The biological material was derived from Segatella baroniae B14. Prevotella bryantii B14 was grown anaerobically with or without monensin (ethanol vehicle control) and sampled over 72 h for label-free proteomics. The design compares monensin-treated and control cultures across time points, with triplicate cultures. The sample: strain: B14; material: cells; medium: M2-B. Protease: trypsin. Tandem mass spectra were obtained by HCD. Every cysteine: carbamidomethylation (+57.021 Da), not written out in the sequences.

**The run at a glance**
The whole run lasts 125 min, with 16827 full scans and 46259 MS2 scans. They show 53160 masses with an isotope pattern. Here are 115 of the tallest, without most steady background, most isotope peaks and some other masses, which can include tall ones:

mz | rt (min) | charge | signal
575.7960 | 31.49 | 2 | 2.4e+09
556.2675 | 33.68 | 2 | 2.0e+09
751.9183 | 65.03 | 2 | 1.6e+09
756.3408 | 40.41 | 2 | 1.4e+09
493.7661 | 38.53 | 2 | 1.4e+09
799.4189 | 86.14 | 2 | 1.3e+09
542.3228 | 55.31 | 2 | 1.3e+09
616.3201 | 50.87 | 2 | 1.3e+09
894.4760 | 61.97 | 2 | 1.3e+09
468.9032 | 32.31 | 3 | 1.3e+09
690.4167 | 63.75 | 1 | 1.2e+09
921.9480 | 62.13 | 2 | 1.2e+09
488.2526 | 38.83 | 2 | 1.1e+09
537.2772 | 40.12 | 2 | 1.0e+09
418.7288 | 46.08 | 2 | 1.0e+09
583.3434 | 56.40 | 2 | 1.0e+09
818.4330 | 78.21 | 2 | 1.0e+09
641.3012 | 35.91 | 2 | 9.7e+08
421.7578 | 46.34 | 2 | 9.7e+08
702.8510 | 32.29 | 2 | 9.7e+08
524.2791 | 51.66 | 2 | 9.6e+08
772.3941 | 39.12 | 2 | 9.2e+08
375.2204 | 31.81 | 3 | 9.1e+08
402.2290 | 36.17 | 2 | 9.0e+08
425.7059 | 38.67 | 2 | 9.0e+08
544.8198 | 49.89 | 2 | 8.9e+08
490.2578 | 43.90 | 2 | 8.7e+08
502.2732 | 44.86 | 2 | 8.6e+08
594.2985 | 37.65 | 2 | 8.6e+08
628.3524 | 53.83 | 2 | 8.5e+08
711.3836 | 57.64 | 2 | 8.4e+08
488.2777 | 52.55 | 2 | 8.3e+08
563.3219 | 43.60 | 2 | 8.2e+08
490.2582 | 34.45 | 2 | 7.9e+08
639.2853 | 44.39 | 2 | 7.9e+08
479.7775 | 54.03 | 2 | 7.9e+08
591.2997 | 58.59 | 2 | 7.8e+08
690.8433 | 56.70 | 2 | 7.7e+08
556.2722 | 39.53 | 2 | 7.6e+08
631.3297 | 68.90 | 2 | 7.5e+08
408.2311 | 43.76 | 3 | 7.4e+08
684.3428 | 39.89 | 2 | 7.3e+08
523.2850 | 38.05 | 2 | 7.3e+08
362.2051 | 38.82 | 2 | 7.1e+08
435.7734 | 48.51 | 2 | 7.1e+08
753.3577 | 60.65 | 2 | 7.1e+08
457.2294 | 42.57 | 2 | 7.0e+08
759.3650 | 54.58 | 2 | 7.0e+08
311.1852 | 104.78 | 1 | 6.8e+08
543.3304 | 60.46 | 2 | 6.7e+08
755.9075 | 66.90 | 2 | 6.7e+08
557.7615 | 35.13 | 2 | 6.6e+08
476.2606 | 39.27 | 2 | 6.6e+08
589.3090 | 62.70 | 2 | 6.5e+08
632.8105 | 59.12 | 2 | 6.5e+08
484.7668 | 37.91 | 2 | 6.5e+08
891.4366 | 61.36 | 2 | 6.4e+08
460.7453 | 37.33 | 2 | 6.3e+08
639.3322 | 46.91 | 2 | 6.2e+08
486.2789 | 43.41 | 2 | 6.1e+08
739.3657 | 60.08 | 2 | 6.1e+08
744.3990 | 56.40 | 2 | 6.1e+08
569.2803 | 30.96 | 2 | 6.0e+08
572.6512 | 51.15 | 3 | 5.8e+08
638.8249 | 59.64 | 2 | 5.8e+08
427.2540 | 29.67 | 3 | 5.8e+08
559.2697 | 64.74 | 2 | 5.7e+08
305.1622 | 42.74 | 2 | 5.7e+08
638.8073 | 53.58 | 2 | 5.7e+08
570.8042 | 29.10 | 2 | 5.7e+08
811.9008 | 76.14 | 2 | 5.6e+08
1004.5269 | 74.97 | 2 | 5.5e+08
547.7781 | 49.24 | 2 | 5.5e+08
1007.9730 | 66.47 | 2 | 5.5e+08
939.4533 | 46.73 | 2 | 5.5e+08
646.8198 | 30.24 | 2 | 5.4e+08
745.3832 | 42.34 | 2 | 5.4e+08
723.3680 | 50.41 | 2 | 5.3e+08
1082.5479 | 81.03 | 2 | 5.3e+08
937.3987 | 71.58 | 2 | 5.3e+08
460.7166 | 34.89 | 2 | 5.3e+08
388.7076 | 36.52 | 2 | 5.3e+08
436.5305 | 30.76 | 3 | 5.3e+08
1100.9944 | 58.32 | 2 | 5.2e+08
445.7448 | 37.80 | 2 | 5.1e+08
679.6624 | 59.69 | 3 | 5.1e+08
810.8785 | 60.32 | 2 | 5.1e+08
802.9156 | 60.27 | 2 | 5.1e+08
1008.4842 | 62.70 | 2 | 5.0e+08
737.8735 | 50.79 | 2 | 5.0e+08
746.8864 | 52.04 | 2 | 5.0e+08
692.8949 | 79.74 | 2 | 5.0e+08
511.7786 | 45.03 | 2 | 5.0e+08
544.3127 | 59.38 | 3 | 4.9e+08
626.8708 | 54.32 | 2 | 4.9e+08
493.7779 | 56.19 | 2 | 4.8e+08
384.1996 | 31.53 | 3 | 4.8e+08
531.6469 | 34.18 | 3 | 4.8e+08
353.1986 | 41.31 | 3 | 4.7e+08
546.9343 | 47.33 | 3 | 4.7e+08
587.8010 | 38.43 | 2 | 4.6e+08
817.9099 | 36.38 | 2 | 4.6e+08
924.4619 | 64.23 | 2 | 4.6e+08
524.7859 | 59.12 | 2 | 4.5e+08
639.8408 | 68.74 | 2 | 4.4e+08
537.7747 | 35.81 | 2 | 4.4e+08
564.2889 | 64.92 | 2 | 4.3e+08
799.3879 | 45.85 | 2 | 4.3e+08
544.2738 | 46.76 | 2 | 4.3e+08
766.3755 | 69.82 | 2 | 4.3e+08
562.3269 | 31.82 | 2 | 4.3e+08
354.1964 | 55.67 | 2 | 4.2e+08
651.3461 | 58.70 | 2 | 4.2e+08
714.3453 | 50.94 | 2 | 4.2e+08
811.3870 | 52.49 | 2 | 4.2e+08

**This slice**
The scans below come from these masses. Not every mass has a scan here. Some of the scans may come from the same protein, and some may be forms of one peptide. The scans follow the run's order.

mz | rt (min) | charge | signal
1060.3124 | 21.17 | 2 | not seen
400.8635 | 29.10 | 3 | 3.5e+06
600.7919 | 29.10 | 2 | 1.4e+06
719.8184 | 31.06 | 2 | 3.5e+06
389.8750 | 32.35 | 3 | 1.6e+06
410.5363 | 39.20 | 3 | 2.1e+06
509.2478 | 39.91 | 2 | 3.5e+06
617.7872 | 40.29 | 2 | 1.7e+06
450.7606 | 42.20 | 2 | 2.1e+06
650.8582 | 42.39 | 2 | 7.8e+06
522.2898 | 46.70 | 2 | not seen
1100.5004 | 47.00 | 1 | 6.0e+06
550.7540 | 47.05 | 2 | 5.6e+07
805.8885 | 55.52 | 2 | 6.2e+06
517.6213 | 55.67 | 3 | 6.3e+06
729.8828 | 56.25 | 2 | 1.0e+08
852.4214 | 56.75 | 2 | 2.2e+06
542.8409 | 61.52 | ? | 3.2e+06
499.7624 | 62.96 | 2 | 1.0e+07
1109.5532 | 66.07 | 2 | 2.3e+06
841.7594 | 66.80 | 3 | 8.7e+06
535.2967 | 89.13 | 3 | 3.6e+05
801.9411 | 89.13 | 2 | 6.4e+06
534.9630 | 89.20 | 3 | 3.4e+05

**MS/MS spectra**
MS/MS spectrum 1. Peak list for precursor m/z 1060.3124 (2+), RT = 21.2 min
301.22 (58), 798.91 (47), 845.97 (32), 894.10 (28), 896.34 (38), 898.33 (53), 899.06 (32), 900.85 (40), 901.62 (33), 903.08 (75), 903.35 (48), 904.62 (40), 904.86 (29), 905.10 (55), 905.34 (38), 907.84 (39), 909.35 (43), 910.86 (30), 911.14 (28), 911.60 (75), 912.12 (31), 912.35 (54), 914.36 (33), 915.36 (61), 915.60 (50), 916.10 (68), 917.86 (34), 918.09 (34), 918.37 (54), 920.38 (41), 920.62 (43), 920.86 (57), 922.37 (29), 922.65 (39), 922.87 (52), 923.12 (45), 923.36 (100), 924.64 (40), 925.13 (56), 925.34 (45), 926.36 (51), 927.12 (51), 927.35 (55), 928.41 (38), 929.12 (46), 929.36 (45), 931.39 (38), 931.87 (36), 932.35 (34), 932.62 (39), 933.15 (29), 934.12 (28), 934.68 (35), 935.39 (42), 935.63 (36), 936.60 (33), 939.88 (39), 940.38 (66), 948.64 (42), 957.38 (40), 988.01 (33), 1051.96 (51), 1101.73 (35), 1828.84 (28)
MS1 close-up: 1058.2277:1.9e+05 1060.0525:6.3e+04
Sequences that fit: unassigned

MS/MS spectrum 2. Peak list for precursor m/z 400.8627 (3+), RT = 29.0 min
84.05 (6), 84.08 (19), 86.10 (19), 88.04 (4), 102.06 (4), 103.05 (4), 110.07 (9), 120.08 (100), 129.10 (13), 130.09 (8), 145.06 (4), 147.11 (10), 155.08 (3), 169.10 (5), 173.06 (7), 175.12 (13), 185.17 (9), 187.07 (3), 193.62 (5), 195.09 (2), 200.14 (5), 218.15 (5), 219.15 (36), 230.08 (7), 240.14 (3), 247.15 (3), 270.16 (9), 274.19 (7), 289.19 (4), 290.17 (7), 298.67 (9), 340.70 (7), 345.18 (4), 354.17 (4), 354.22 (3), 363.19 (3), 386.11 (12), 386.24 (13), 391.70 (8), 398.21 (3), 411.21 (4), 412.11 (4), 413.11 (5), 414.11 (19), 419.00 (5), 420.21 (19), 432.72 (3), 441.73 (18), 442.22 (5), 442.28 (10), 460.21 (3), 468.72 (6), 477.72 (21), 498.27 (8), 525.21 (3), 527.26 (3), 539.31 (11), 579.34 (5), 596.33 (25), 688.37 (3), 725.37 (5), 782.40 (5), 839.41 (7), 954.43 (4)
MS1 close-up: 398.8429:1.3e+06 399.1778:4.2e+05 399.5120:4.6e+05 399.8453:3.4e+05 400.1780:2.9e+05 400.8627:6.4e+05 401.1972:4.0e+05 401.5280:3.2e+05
Sequences that fit: {"FVDGGEGHQVR": "very strong"}
From: YxiA (PBR_0343, D8DXZ4, Segatella baroniae)
Annotated peaks:
imm(E-H2O) 84.05
imm(D) 88.04
imm(E) 102.06
imm(H) 110.07
imm(F) 120.08
int. DG-CO 145.06
int. DG 173.06
y1 175.12
int. GE 187.07
int. GH 195.09
a2 219.15
int. DGG 230.08
b2 247.15
y4 2+ 270.16
y2 274.19
y5 2+ 298.67
y6 2+ 363.19
y7 2+ 391.70
y8-H2O 2+ 411.21
y8 2+ 420.21
y9-H2O 2+ 468.72
y9 2+ 477.72
y10 2+ 527.26
y4 539.31
y5 596.33
y6 725.37
y7 782.40
y8 839.41
y9 954.43

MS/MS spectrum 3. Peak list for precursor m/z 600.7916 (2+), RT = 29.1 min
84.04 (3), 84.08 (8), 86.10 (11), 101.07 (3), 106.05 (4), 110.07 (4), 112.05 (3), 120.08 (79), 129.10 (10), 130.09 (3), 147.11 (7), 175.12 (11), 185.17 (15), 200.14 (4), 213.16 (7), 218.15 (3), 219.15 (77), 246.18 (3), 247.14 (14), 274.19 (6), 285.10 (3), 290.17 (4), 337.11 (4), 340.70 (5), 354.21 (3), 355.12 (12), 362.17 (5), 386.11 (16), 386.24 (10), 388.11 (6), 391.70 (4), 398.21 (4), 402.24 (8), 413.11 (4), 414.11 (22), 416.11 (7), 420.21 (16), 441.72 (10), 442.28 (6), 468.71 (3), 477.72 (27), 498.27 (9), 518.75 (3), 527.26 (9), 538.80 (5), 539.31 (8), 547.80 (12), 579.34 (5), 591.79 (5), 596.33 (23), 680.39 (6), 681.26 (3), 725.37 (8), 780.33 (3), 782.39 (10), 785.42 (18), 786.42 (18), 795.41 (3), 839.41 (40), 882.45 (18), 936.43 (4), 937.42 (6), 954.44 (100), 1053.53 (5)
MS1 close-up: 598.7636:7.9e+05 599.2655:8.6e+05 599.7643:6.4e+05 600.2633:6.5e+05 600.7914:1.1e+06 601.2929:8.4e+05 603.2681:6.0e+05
The same neutral mass as scan 2, in a different charge state and at about the same time. The peaks in common include that scan's y6, y7, y7 2+, y8, y8 2+, y9, y9 2+ and y10 2+.
Sequences that fit: {"FVDGGEGHQVR": "very strong"}
From: YxiA (PBR_0343, D8DXZ4, Segatella baroniae)
Annotated peaks:
imm(E-H2O) 84.04
imm(Q) 101.07
imm(H) 110.07
imm(F) 120.08
y1 175.12
a2 219.15
b2 247.14
y2 274.19
b3 362.17
y7 2+ 391.70
y3 402.24
y8 2+ 420.21
y9-H2O 2+ 468.71
y9 2+ 477.72
y10 2+ 527.26
y4 539.31
prec-H2O 2+ 591.79
y5 596.33
y6 725.37
y7 782.39
y8 839.41
y9-H2O 936.43
y9-NH3 937.42
y9 954.44

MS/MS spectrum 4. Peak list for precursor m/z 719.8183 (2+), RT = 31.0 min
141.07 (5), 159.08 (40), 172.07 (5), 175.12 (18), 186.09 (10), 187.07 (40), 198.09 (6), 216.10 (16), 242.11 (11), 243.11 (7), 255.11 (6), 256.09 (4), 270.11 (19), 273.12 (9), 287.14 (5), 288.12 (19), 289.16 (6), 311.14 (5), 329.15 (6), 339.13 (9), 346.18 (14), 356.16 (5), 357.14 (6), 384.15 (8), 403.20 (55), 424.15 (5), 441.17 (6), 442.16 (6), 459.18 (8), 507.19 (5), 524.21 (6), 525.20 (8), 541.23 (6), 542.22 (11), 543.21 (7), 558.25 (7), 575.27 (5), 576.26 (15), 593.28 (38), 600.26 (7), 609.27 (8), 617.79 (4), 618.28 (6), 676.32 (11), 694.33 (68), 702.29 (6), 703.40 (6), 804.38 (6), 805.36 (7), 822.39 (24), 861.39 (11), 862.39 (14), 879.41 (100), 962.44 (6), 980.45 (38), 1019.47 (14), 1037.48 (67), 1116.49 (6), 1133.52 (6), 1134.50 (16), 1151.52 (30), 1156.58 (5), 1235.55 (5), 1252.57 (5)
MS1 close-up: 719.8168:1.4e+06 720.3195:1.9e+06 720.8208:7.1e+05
Sequences that fit: not identified

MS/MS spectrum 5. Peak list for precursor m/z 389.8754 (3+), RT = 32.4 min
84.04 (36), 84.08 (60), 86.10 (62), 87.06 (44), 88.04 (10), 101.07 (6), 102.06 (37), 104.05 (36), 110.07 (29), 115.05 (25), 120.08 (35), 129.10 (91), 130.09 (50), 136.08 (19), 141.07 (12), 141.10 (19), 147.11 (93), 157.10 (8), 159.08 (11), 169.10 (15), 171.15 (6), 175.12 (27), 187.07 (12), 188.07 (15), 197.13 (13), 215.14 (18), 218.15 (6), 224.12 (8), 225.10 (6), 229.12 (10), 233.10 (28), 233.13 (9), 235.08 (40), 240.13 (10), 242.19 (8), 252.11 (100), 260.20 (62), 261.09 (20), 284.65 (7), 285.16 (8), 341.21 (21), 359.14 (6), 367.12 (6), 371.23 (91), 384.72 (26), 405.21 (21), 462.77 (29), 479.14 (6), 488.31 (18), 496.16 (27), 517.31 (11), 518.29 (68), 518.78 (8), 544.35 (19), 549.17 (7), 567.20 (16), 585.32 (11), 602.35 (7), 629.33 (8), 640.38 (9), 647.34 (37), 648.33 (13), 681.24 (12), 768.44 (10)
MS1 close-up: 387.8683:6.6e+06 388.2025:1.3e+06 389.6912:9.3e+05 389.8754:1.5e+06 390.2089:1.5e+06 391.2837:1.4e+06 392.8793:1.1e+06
Sequences that fit: {"GGEGVSHGVQLK": "very strong"}
From: Putative 5-nucleotidase family protein (PBR_1111, D8E021, Segatella baroniae)
Annotated peaks:
imm(E-H2O) 84.04
imm(K-NH3) 84.08
imm(L/I) 86.10
a2 87.06
imm(Q) 101.07
imm(E) 102.06
imm(H) 110.07
b2 115.05
y1-H2O 129.10
y1-NH3 130.09
y1 147.11
int. GV 157.10
int. GE-CO 159.08
int. GE 187.07
int. SH 225.10
y2-H2O 242.19
y2 260.20
int. GVQ 285.16
y6 2+ 341.21
y3-NH3 371.23
y7 2+ 384.72
y9 2+ 462.77
y5 544.35
y7 768.44

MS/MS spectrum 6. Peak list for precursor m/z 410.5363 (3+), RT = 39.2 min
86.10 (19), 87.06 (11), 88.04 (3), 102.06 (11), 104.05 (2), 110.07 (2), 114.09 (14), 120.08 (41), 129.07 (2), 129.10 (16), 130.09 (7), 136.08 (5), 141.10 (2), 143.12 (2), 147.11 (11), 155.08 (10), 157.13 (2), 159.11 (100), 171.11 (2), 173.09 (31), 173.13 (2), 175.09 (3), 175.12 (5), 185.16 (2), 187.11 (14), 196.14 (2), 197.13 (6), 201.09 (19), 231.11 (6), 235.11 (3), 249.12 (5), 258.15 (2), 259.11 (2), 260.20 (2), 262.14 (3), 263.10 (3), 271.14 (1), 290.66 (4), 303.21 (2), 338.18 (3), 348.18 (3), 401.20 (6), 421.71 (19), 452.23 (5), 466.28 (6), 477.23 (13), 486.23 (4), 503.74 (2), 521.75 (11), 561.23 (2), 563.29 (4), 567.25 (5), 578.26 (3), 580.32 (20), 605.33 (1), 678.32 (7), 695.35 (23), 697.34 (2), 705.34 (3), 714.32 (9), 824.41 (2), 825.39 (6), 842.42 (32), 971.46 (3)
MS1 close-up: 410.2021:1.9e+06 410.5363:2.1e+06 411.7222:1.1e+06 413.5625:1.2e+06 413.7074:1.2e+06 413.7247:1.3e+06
Sequences that fit: {"SVAEFDNYRK via the M+1 peak": "very strong"}
From: Protein GrpE (grpE, D8DYR4, Segatella baroniae)
Annotated peaks:
imm(N) 87.06
imm(D) 88.04
imm(E) 102.06
imm(F) 120.08
y1-H2O 129.10
y1-NH3 130.09
imm(Y) 136.08
int. VA-CO 143.12
y1 147.11
a2 159.11
int. VA 171.11
int. AE-CO 173.09
b2 187.11
int. AE 201.09
int. FD-CO 235.11
b3 258.15
int. FD 263.10
y4 2+ 290.66
y2 303.21
y5 2+ 348.18
y6 2+ 421.71
y3 466.28
y7-H2O 2+ 477.23
y7 2+ 486.23
y8 2+ 521.75
y4-NH3 563.29
y4 580.32
y5-NH3 678.32
y5 695.35
y6-H2O 824.41
y6-NH3 825.39
y6 842.42
y7 971.46

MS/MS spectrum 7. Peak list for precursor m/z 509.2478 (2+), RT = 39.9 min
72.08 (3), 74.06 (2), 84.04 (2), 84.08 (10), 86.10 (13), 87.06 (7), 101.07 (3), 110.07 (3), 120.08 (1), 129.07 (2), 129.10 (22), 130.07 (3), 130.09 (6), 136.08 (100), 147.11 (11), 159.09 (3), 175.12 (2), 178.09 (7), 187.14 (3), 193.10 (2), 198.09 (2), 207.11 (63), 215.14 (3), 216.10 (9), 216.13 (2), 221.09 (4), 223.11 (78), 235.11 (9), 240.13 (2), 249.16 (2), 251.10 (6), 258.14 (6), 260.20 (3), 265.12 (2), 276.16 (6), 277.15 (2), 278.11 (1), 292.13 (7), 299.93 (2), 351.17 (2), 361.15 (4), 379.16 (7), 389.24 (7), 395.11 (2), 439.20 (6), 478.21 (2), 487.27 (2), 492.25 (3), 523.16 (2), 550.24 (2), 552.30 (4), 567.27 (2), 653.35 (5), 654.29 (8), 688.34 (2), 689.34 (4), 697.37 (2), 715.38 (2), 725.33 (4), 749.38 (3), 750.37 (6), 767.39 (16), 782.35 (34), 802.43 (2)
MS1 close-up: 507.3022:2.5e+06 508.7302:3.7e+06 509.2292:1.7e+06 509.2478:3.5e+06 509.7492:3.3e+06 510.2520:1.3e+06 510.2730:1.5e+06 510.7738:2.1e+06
Sequences that fit: {"SYNTYIEK": "very strong"}
From: Uncharacterized protein (PBR_2260, D8DYK2, Segatella baroniae)
Annotated peaks:
imm(T) 74.06
imm(E-H2O) 84.04
imm(K-NH3) 84.08
imm(L/I) 86.10
imm(N) 87.06
y1-H2O 129.10
y1-NH3 130.09
imm(Y) 136.08
y1 147.11
int. NT-H2O 198.09
int. NT 216.10
a2 223.11
int. YI-CO 249.16
b2 251.10
y2-H2O 258.14
int. TY 265.12
y2 276.16
int. YI 277.15
int. YN 278.11
int. YNT-H2O 361.15
int. YNT 379.16
y3 389.24
int. NTYI 492.25
y4 552.30
y5 653.35
y6-H2O 749.38
y6-NH3 750.37
y6 767.39

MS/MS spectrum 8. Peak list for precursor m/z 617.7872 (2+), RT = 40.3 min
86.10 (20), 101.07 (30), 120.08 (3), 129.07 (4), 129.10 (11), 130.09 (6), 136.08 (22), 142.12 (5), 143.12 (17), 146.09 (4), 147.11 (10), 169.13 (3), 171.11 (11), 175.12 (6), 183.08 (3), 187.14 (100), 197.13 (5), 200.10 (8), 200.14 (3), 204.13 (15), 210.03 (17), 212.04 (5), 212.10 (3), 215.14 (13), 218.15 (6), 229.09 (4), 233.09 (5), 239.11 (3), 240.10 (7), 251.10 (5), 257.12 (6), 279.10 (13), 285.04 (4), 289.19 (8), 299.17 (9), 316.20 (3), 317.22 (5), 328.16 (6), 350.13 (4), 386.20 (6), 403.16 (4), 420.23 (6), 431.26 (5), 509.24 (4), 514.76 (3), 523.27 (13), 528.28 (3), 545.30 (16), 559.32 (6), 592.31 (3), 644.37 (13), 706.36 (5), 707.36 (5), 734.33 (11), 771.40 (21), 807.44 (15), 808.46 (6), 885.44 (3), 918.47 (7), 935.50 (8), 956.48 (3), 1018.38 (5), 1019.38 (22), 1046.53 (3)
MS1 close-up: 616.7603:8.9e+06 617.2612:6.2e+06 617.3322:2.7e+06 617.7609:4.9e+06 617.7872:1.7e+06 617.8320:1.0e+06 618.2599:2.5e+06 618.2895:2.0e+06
Sequences that fit: {"YDANPDEAAIR": "very strong"}
From: Putative 5-nucleotidase family protein (PBR_1111, D8E021, Segatella baroniae)
Annotated peaks:
imm(L/I) 86.10
imm(Y) 136.08
y1 175.12
a2 251.10
b2 279.10
b3 350.13
y7 2+ 386.20
y5 559.32
y7 771.40
y8 885.44
y9 956.48
Looks chimeric with: VAQQYVNNIGK, 2+, precursor 617.33. Ions: y1 147.11, b2 171.11, y2 204.13, b3 299.17, y3 317.22, y4 431.26, y5 545.30, y6 644.37, y7 807.44, y8 935.50

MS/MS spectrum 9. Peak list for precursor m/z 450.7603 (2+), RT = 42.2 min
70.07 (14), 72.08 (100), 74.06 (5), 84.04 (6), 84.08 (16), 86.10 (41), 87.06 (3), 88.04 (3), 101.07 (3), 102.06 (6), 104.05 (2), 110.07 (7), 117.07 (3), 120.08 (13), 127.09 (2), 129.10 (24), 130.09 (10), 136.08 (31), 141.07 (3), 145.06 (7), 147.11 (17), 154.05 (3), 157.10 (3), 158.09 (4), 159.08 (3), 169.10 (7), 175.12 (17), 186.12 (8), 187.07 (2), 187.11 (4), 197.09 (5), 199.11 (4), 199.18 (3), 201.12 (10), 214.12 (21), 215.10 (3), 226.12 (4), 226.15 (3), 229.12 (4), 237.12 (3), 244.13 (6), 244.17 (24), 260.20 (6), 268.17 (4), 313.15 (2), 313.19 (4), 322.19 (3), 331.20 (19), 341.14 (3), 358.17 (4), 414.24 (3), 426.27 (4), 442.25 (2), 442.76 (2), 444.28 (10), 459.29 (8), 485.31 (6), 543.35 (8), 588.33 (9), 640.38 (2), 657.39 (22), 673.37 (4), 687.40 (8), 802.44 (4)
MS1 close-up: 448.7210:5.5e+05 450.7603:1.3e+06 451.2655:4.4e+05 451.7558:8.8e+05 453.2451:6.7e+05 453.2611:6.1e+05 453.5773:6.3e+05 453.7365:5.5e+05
Sequences that fit: {"SGVNVLSPK": "very strong"}
From: Putative 5-nucleotidase family protein (PBR_1111, D8E021, Segatella baroniae)
Annotated peaks:
imm(P) 70.07
imm(V) 72.08
imm(K-NH3) 84.08
imm(L/I) 86.10
imm(N) 87.06
a2 117.07
y1-H2O 129.10
y1-NH3 130.09
b2 145.06
y1 147.11
int. GV 157.10
int. VN-CO 186.12
int. LS 201.12
int. VN 214.12
b3-H2O 226.12
y2-H2O 226.15
b3 244.13
y2 244.17
y3 331.20
b4-NH3 341.14
b4 358.17
y4-H2O 426.27
prec-NH3 2+ 442.25
y4 444.28
y5 543.35
y6 657.39

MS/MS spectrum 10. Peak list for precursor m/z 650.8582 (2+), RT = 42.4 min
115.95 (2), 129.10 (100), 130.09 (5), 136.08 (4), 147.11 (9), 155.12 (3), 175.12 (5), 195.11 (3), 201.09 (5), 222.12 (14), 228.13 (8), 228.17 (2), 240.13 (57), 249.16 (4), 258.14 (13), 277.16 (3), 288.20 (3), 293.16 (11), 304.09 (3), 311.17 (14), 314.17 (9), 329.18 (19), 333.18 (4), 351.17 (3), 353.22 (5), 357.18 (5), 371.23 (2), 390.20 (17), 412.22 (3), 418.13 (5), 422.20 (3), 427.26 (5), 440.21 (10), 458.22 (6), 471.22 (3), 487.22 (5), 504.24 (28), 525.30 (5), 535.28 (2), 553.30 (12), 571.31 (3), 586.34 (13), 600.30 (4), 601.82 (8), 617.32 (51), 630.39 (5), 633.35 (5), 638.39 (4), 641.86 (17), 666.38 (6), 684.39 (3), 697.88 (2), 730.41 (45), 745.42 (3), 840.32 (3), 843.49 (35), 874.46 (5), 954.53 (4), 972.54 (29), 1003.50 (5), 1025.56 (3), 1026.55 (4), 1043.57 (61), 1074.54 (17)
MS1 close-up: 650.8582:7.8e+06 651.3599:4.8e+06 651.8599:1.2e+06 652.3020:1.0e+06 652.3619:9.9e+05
Sequences that fit: {"EKAELILNGGEK": "very strong"}
From: Protein GrpE (grpE, D8DYR4, Segatella baroniae)
Annotated peaks:
y1-H2O 129.10
y1-NH3 130.09
y1 147.11
int. AE 201.09
int. LN 228.13
b2-H2O 240.13
b2 258.14
b3-H2O 311.17
int. AEL 314.17
b3 329.18
y3 333.18
y4 390.20
int. AELI 427.26
b4-H2O 440.21
b4 458.22
y5-NH3 487.22
y5 504.24
b5-H2O 553.30
b5 571.31
y11 2+ 586.34
y6-NH3 600.30
y6 617.32
prec-H2O 2+ 641.86
b6-H2O 666.38
b6 684.39
y7 730.41
y8 843.49
y9-H2O 954.53
y9 972.54
b10 1025.56
y10-NH3 1026.55
y10 1043.57
Looks chimeric with: VKAEEDGVSLVR, 2+, precursor 651.36. Ions: y1 175.12, b2 228.17, y6 630.39, y7 745.42, y8 874.46, y9 1003.50, y10 1074.54

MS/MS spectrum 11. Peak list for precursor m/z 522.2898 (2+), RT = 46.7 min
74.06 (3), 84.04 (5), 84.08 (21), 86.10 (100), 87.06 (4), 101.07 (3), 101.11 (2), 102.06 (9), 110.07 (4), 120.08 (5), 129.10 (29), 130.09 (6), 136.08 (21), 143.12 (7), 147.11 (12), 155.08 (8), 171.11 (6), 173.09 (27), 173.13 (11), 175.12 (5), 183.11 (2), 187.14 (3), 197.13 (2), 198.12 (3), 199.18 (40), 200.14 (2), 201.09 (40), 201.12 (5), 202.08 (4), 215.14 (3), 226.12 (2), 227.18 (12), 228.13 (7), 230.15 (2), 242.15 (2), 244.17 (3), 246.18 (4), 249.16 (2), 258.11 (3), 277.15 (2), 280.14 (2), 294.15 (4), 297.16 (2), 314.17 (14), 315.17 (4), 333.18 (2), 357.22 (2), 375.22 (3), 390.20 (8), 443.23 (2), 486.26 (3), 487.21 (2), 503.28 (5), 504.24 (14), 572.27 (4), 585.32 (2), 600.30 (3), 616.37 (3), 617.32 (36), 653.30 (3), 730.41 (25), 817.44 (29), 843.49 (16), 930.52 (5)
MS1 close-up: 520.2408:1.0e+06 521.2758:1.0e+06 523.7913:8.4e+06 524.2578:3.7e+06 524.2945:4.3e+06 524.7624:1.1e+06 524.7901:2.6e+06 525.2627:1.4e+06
Relative to scan 10, the neutral mass is about 257.14 Da lighter. Shared peaks include scan 10's y1, y3, y4, y5, y6, y7 and y8. Shifted by that mass: that scan's b4 to 201.09 (b2 here), b5 to 314.17 (b3 here).
Sequences that fit: {"AELILNGGEK": "very strong"}
From: Protein GrpE (grpE, D8DYR4, Segatella baroniae)
Annotated peaks:
imm(E-H2O) 84.04
imm(K-NH3) 84.08
imm(L/I) 86.10
imm(N) 87.06
imm(K) 101.11
imm(E) 102.06
y1-H2O 129.10
y1-NH3 130.09
y1 147.11
a2 173.09
int. LI-CO 199.18
int. LN-CO 200.14
b2 201.09
int. LI 227.18
int. LN 228.13
b3 314.17
y3-H2O 315.17
y3 333.18
y4 390.20
y5 504.24
y6-NH3 600.30
y6 617.32
y7 730.41
y8 843.49

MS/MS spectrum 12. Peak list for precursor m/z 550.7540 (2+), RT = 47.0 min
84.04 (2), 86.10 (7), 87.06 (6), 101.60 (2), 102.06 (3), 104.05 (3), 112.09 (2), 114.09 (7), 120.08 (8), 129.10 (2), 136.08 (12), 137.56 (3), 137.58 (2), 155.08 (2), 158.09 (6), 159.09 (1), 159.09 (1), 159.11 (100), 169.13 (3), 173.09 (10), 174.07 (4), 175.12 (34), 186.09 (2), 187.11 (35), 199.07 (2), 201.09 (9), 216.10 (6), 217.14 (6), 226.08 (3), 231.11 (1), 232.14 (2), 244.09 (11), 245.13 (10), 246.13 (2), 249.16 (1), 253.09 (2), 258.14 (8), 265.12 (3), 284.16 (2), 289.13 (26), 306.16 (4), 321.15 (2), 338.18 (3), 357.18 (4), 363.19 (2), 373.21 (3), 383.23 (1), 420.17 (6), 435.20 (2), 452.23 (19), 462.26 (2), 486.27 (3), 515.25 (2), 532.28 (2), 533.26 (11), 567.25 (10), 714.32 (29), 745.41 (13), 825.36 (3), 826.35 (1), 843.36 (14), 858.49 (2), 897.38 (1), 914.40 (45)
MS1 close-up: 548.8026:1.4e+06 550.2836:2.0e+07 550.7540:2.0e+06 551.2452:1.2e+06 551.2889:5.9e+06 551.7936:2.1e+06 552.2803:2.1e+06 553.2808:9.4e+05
Sequences that fit: {"SVAEFDNYR": "very strong"}
From: Protein GrpE (grpE, D8DYR4, Segatella baroniae)
Annotated peaks:
imm(E-H2O) 84.04
imm(N) 87.06
imm(E) 102.06
imm(R-NH3) 112.09
imm(F) 120.08
imm(Y) 136.08
y1-NH3 158.09
a2 159.11
int. AE-CO 173.09
y1 175.12
b2 187.11
int. AE 201.09
b3 258.14
y2-NH3 321.15
y2 338.18
y3-NH3 435.20
y3 452.23
y4 567.25
y5 714.32
y6-H2O 825.36
y6 843.36
y7 914.40

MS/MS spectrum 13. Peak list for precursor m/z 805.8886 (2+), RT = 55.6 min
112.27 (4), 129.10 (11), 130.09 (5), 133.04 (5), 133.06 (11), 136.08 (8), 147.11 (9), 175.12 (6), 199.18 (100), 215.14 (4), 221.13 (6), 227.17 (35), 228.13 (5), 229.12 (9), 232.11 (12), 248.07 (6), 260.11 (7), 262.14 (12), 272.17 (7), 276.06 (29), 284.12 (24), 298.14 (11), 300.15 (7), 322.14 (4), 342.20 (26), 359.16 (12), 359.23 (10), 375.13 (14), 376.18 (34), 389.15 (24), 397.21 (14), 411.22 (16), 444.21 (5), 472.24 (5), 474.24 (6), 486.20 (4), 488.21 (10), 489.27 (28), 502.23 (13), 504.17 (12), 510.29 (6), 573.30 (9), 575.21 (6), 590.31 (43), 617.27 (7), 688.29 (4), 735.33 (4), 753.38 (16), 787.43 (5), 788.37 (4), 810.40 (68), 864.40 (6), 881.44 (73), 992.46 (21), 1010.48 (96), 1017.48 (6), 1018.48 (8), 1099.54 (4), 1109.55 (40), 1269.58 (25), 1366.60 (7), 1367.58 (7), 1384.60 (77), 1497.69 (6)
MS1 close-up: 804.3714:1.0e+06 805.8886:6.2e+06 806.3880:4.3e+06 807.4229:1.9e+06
Sequences that fit: {"IIDCVEAGYTLNDK": "very strong"}
From: Protein GrpE (grpE, D8DYR4, Segatella baroniae)
Annotated peaks:
y1-H2O 129.10
y1-NH3 130.09
imm(C(cam)) 133.04
imm(Y) 136.08
y1 147.11
a2 199.18
int. TL 215.14
b2 227.17
int. LN 228.13
int. ID 229.12
int. CV-CO 232.11
int. DC-CO 248.07
int. CV 260.11
y2 262.14
int. DC 276.06
int. VEA 300.15
int. GYT 322.14
b3 342.20
y3-NH3 359.16
y3 376.18
int. IDC 389.15
int. TLND 444.21
y4-NH3 472.24
a4 474.24
int. IDCV 488.21
y4 489.27
b4 502.23
y5 590.31
y6 753.38
y7 810.40
y8 881.44
y9-H2O 992.46
y9 1010.48
y10 1109.55
y11 1269.58
y12-H2O 1366.60
y12-NH3 1367.58
y12 1384.60
y13 1497.69

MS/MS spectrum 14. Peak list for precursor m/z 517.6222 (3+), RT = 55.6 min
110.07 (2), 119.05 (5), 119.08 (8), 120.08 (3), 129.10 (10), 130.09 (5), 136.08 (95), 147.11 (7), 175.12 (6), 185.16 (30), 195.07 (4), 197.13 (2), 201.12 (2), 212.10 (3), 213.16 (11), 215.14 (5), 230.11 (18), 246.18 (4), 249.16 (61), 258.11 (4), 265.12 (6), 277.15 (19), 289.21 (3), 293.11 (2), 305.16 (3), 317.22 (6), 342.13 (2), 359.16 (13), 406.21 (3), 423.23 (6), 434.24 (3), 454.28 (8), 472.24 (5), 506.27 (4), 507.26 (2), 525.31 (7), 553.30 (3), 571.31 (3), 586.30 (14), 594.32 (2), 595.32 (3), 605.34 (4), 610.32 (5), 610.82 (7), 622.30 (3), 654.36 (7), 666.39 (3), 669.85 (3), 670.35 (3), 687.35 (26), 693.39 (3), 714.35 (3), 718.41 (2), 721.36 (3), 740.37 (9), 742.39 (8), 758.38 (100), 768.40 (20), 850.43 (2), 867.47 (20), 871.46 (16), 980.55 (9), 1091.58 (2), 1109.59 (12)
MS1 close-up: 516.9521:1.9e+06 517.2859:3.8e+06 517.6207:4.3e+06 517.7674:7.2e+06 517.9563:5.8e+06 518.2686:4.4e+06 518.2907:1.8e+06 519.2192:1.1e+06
Sequences that fit: {"VLTQEIVNEAHGIK": "very strong"}
From: Uncharacterized protein (PBR_2260, D8DYK2, Segatella baroniae)
Annotated peaks:
imm(H) 110.07
y1-H2O 129.10
y1-NH3 130.09
y1 147.11
a2 185.16
b2 213.16
y3 317.22
int. TQE 359.16
y8 2+ 434.24
y4 454.28
int. LTQE 472.24
y5 525.31
b5-H2O 553.30
b5 571.31
y11-H2O 2+ 610.32
y11-NH3 2+ 610.82
y6 654.36
b6-H2O 666.39
y12 2+ 669.85
y12 2+ isotope 670.35
y7 768.40
y8 867.47
y9 980.55
y10-H2O 1091.58
y10 1109.59
Looks chimeric with: YLATYTFR, 2+, precursor 517.77. Ions: y1 175.12, b2 277.15, y3 423.23, y4 586.30, y5 687.35, y6 758.38, y7 871.46

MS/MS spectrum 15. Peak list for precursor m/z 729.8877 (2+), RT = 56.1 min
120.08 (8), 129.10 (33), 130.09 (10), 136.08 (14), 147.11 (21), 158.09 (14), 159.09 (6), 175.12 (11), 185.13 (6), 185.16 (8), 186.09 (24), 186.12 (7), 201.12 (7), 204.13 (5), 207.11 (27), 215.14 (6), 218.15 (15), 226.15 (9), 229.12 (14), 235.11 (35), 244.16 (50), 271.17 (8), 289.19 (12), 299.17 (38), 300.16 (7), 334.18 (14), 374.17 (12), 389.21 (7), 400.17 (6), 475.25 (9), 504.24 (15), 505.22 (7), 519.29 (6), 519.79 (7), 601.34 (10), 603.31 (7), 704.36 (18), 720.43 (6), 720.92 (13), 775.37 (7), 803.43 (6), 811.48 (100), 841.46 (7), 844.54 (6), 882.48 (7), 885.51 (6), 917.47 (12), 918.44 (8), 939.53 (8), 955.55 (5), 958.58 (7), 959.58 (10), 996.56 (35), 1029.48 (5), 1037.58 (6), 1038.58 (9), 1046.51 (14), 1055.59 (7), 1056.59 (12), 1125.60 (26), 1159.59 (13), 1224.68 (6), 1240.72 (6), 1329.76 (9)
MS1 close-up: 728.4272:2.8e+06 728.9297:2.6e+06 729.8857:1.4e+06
Sequences that fit: {"SFVEGQPINVVNR": "very strong"}
From: Glycerate dehydrogenase (hprA, D8DWM6, Segatella baroniae)
Annotated peaks:
imm(F) 120.08
y1-NH3 158.09
y1 175.12
a2 207.11
b2 235.11
b3 334.18
y5 601.34
y7 811.48
y9 996.56
y10 1125.60
y11 1224.68
Looks chimeric with: NALLENVTVDANGK, 2+, precursor 729.38. Ions: y1 147.11, b2 186.09, y2 204.13, b3 299.17, y4 389.21, y5 504.24, y6 603.31, y7 704.36, y8 803.43, y9 917.47, y10 1046.51, y11 1159.59

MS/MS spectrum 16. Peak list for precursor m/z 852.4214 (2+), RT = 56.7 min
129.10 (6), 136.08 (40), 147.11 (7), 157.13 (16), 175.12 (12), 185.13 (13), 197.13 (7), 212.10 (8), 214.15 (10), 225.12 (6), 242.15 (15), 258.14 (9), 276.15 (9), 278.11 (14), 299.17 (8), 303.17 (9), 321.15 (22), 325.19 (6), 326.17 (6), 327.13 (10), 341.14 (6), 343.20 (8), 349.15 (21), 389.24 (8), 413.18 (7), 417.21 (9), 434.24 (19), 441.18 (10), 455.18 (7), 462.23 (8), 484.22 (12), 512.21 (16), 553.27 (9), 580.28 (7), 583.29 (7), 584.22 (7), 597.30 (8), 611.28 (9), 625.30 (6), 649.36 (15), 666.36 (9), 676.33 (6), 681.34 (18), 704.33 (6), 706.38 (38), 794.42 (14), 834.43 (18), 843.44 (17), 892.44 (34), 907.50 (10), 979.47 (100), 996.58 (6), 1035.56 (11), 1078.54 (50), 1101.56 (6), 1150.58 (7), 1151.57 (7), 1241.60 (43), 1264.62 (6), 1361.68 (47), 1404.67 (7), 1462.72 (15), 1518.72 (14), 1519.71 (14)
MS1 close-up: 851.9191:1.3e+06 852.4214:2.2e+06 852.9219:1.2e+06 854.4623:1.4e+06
Sequences that fit: {"IAGGYYVSGEGPYIEK via the M+1 peak": "very strong"}
From: YxiA (PBR_0343, D8DXZ4, Segatella baroniae)
Annotated peaks:
y1-H2O 129.10
imm(Y) 136.08
y1 147.11
a2 157.13
b2 185.13
a3 214.15
b3 242.15
y2-H2O 258.14
y2 276.15
int. GGY 278.11
b4 299.17
int. YY 327.13
int. GEGP 341.14
int. AGGY 349.15
y3 389.24
a5 434.24
int. GGYY 441.18
b5 462.23
a6 597.30
b6 625.30
y5 649.36
y6 706.38
y8 892.44
y9 979.47
y10 1078.54
y11 1241.60
y12 1404.67
y14 1518.72
y14 isotope 1519.71

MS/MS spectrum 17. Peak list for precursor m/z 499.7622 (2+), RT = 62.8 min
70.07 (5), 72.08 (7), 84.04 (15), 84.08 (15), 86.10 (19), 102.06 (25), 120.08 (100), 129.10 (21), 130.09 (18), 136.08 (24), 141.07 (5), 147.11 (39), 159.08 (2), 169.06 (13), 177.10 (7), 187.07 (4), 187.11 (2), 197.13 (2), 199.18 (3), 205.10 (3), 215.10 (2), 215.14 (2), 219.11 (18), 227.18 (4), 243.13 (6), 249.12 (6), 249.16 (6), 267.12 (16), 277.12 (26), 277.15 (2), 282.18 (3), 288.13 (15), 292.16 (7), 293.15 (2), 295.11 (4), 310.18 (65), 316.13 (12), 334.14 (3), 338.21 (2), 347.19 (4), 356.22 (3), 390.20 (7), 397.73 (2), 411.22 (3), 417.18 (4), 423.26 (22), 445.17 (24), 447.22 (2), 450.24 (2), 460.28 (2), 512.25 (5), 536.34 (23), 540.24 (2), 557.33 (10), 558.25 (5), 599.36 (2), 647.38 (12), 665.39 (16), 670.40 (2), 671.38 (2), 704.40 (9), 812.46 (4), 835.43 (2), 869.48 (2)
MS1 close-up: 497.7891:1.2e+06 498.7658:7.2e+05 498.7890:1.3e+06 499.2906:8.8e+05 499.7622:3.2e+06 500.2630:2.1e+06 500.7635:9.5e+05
Sequences that fit: {"EGFELIYK": "very strong"}
From: Protein GrpE (grpE, D8DYR4, Segatella baroniae)
Annotated peaks:
imm(E-H2O) 84.04
imm(K-NH3) 84.08
imm(L/I) 86.10
a1 102.06
imm(F) 120.08
y1-H2O 129.10
y1-NH3 130.09
imm(Y) 136.08
y1 147.11
a2 159.08
b2-H2O 169.06
int. GF-CO 177.10
b2 187.07
int. LI-CO 199.18
int. GF 205.10
int. EL-CO 215.14
int. LI 227.18
int. EL 243.13
int. FE-CO 249.12
int. IY-CO 249.16
int. FE 277.12
int. IY 277.15
y2-H2O 292.16
y2 310.18
b3-H2O 316.13
b3 334.14
int. ELI-H2O 338.21
int. ELI 356.22
int. FEL 390.20
y6-H2O 2+ 397.73
y3 423.26
b4-H2O 445.17
int. GFEL 447.22
y4 536.34
y5-H2O 647.38
y5 665.39
y6 812.46
y7 869.48

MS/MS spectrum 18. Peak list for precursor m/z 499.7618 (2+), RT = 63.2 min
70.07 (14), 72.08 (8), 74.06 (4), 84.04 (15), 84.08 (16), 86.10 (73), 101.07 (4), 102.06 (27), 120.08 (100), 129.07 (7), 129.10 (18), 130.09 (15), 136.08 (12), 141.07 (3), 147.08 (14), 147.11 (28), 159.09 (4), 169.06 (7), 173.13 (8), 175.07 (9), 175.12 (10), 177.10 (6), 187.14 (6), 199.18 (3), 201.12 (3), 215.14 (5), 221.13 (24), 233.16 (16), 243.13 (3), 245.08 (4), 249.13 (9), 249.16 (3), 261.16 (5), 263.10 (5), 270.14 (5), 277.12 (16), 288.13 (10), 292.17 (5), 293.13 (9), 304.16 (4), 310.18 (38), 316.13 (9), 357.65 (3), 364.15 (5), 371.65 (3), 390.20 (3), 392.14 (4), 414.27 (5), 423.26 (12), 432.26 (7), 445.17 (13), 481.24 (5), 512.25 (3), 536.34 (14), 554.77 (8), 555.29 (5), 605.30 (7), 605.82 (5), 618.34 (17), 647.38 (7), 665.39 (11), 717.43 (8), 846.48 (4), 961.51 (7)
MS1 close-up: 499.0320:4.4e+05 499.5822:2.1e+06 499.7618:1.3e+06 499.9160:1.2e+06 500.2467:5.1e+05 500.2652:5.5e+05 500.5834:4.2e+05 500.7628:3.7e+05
The same precursor as scan 17 and at about the same time. Shared peaks include scan 17's y1, y2, y3, y4 and y5.
Sequences that fit: {"EGFELIYK": "very strong"}
From: Protein GrpE (grpE, D8DYR4, Segatella baroniae)
Annotated peaks:
imm(E-H2O) 84.04
imm(K-NH3) 84.08
imm(L/I) 86.10
a1 102.06
imm(F) 120.08
y1-H2O 129.10
y1-NH3 130.09
imm(Y) 136.08
y1 147.11
b2-H2O 169.06
int. EL-CO 215.14
int. EL 243.13
int. FE 277.12
y2 310.18
b3-H2O 316.13
int. FEL 390.20
y3 423.26
b4-H2O 445.17
y4 536.34
y5-H2O 647.38
y5 665.39

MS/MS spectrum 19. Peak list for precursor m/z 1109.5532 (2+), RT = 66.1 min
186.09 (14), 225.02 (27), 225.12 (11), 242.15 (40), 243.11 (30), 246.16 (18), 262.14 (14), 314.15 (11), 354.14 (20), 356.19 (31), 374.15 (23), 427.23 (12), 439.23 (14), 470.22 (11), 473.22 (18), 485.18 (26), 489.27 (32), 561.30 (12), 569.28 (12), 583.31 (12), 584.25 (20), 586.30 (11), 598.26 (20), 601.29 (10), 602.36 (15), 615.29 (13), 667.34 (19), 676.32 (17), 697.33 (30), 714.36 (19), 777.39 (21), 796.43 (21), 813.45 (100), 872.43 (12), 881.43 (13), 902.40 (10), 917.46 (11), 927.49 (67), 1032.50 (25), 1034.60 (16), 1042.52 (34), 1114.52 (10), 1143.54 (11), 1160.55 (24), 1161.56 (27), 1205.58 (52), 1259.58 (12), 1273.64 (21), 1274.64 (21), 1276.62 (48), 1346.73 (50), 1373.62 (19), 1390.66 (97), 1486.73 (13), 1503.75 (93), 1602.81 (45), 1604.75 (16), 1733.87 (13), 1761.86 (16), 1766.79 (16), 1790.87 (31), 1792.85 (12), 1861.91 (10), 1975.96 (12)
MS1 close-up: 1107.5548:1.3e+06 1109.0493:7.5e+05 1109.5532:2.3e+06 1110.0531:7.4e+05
Sequences that fit: {"IQNAGMVINAYDNPNLNLDK via the M+1 peak": "very strong"}
From: Uncharacterized protein (PBR_2260, D8DYK2, Segatella baroniae)
Annotated peaks:
int. NA 186.09
b2-NH3 225.12
b2 242.15
int. QN 243.11
y2 262.14
int. QNA 314.15
b3 356.19
int. NAGM 374.15
b4 427.23
int. NPNL 439.23
y4 489.27
b6-NH3 598.26
b6 615.29
int. PNLNLD 667.34
b7-NH3 697.33
b7 714.36
y7-NH3 796.43
y7 813.45
y8 927.49
y9 1042.52
y10 1205.58
y11-NH3 1259.58
y11 1276.62
y12-NH3 1373.62
y12 1390.66
y13-NH3 1486.73
y13 1503.75
y14 1602.81
y15 1733.87
y16 1790.87
y17 1861.91
y18 1975.96

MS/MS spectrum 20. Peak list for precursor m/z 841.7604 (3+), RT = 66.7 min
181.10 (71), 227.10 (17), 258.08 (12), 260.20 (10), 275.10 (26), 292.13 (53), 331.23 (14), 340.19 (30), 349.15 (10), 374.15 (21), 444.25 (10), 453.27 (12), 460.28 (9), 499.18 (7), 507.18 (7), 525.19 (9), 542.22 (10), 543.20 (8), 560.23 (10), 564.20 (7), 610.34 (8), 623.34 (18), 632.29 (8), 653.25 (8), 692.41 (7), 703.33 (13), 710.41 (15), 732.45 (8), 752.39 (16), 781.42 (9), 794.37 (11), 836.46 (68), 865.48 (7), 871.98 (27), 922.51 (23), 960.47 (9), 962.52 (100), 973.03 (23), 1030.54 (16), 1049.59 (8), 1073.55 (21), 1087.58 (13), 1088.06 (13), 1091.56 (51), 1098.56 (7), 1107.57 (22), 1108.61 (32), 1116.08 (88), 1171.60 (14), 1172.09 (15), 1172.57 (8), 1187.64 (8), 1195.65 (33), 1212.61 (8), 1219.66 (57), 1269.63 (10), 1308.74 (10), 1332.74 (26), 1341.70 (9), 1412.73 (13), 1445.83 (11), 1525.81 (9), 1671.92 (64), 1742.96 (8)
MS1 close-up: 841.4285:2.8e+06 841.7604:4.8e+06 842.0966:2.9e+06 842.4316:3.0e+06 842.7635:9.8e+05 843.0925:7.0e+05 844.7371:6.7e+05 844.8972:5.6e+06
Sequences that fit: no reliable match

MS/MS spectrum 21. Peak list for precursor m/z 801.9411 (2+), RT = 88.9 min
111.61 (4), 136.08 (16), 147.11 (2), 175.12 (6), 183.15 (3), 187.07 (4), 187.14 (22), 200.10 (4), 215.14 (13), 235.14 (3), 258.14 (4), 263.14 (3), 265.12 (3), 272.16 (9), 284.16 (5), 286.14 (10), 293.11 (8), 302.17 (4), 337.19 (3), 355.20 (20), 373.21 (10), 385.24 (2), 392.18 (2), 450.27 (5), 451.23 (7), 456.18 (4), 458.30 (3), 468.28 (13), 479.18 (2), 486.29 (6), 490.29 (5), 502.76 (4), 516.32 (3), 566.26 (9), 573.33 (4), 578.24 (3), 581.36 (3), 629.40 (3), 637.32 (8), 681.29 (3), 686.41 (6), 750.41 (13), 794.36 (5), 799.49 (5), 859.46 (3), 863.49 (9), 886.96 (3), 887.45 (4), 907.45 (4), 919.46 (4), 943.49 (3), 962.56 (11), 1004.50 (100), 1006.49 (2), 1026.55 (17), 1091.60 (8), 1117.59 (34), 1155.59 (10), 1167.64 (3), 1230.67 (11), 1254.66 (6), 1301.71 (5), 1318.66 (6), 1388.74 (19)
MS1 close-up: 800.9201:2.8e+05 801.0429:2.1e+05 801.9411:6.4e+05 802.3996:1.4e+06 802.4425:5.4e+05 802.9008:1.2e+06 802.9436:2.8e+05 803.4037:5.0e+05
Sequences that fit: {"TISAILPILDDFER": "very strong"}
From: Protein GrpE (grpE, D8DYR4, Segatella baroniae)
Annotated peaks:
y1 175.12
a2 187.14
b2 215.14
int. ISA 272.16
b3-H2O 284.16
b3 302.17
b4-H2O 355.20
b4 373.21
int. ISAI 385.24
y3 451.23
a5 458.30
b5-H2O 468.28
b5 486.29
y8 2+ 502.76
y4 566.26
b6-H2O 581.36
y5 681.29
y6 794.36
y7 907.45
y8 1004.50
y9 1117.59
y10 1230.67
y11 1301.71
y12 1388.74
Looks chimeric with: ADVYEYIIM[Oxidation]TLEK, 2+, precursor 802.40. Ions: y1 147.11, b2 187.07, b3 286.14, y4 490.29, b5 578.24, y5 637.32, y6 750.41, y7 863.49, y8 1026.55, y9 1155.59, y10 1318.66

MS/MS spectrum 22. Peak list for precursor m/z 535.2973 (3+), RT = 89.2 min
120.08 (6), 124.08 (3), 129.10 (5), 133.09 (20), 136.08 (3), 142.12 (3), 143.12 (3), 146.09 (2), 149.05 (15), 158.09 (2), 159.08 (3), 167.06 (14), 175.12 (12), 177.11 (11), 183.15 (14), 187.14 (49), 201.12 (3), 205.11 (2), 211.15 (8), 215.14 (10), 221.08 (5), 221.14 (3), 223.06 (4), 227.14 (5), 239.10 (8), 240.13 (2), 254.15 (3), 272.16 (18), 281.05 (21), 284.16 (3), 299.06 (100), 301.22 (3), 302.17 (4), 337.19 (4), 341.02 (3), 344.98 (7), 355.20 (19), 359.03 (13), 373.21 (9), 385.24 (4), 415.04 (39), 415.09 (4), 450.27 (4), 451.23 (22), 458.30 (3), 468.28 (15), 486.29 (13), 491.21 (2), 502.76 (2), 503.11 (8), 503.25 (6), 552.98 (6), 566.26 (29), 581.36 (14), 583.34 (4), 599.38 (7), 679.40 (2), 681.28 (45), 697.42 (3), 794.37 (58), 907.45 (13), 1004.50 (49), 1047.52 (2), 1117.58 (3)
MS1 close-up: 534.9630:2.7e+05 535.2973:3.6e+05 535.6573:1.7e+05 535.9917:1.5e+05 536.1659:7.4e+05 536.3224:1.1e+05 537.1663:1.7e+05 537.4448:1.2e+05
Sequences that fit: {"TISAILPILDDFER via the M+1 peak": "very strong"}
From: Protein GrpE (grpE, D8DYR4, Segatella baroniae)
Annotated peaks:
imm(F) 120.08
y1-NH3 158.09
int. SA 159.08
y1 175.12
int. LP-CO 183.15
a2 187.14
int. IS 201.12
int. LP 211.15
b2 215.14
int. ISA-H2O 254.15
int. ISA 272.16
b3-H2O 284.16
b3 302.17
b4-H2O 355.20
b4 373.21
int. ISAI 385.24
y3 451.23
a5 458.30
b5-H2O 468.28
b5 486.29
y8 2+ 502.76
y8 2+ isotope 503.25
y4 566.26
b6-H2O 581.36
b6 599.38
y5 681.28
y6 794.37
y7 907.45
y8 1004.50
y9 1117.58

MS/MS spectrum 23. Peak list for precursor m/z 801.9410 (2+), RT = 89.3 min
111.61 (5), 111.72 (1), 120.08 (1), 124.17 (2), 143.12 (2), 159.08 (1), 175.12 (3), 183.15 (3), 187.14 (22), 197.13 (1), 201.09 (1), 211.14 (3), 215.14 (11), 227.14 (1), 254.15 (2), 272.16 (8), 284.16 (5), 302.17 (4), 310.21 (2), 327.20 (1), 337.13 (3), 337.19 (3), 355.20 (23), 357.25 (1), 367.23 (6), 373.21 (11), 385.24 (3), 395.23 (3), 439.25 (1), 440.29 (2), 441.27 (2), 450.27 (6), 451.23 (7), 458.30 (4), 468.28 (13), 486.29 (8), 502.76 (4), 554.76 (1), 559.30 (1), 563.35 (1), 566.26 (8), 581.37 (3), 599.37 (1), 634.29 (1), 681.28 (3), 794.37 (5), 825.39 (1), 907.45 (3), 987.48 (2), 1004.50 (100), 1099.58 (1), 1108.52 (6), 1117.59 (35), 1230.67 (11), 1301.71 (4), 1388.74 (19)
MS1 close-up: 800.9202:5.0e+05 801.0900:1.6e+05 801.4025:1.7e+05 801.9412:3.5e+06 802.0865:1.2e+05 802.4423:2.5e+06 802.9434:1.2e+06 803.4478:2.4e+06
The same precursor as scan 21 and at about the same time. Shared peaks include scan 21's y6, y7, y8, y8 2+, y9, y10, y11 and y12.
Sequences that fit: {"TISAILPILDDFER": "very strong"}
From: Protein GrpE (grpE, D8DYR4, Segatella baroniae)
Annotated peaks:
imm(F) 120.08
int. SA 159.08
y1 175.12
int. LP-CO 183.15
a2 187.14
b2-H2O 197.13
int. LP 211.14
b2 215.14
int. ISA-H2O 254.15
int. ISA 272.16
b3-H2O 284.16
b3 302.17
b4-H2O 355.20
b4 373.21
int. ISAI 385.24
int. PILD 439.25
y3 451.23
a5 458.30
b5-H2O 468.28
b5 486.29
y8 2+ 502.76
y9 2+ 559.30
y4 566.26
b6-H2O 581.37
y5 681.28
y6 794.37
y7 907.45
y8-NH3 987.48
y8 1004.50
y9-H2O 1099.58
y9 1117.59
y10 1230.67
y11 1301.71
y12 1388.74

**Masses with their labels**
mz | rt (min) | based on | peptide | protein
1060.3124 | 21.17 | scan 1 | unknown | -
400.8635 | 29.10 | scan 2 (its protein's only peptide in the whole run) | FVDGGEGHQVR | YxiA (D8DXZ4) (rests on one peptide)
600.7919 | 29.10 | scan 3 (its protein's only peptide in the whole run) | FVDGGEGHQVR | YxiA (D8DXZ4) (rests on one peptide)
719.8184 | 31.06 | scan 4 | unknown | -
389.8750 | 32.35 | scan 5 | GGEGVSHGVQLK | Putative 5-nucleotidase family protein (D8E021)
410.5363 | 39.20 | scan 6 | SVAEFDNYRK via the M+1 peak | grpE
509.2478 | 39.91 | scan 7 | SYNTYIEK | Uncharacterized protein (D8DYK2)
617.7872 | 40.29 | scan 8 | YDANPDEAAIR | Putative 5-nucleotidase family protein (D8E021)
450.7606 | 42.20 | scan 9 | SGVNVLSPK | Putative 5-nucleotidase family protein (D8E021)
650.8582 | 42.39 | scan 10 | EKAELILNGGEK | grpE
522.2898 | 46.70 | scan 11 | AELILNGGEK | grpE
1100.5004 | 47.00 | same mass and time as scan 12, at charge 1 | SVAEFDNYR | grpE
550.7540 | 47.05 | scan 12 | SVAEFDNYR | grpE
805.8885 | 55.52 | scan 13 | IIDCVEAGYTLNDK | grpE
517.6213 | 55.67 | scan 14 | VLTQEIVNEAHGIK | Uncharacterized protein (D8DYK2)
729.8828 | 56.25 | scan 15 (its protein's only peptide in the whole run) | SFVEGQPINVVNR | hprA (rests on one peptide)
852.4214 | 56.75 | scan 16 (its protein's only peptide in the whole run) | IAGGYYVSGEGPYIEK via the M+1 peak | YxiA (D8DXZ4) (rests on one peptide)
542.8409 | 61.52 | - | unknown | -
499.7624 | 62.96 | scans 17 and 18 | EGFELIYK | grpE
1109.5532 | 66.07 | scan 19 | IQNAGMVINAYDNPNLNLDK via the M+1 peak | Uncharacterized protein (D8DYK2)
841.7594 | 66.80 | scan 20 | unknown | -
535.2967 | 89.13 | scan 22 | TISAILPILDDFER via the M+1 peak | grpE
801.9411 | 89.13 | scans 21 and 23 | TISAILPILDDFER | grpE
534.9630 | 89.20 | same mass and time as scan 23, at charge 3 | TISAILPILDDFER | grpE

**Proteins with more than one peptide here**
- Scans 2, 3 and 16: 2 peptides of YxiA (PBR_0343, D8DXZ4, Segatella baroniae). These scans cover residues 303-318 and 413-423 of its 772 residues.
- Scans 5, 8 and 9: 3 peptides of Putative 5-nucleotidase family protein (PBR_1111, D8E021, Segatella baroniae). These scans cover residues 40-50, 157-168 and 211-219 of its 255 residues.
- Scans 6, 10, 11, 12, 13, 17, 18, 21, 22 and 23: 7 peptides of Protein GrpE (grpE, D8DYR4, Segatella baroniae). These scans cover residues 77-86, 91-116, 130-137 and 180-193 of its 204 residues.
- Scans 7, 14 and 19: 3 peptides of Uncharacterized protein (PBR_2260, D8DYK2, Segatella baroniae). These scans cover residues 40-53, 79-86 and 137-156 of its 176 residues.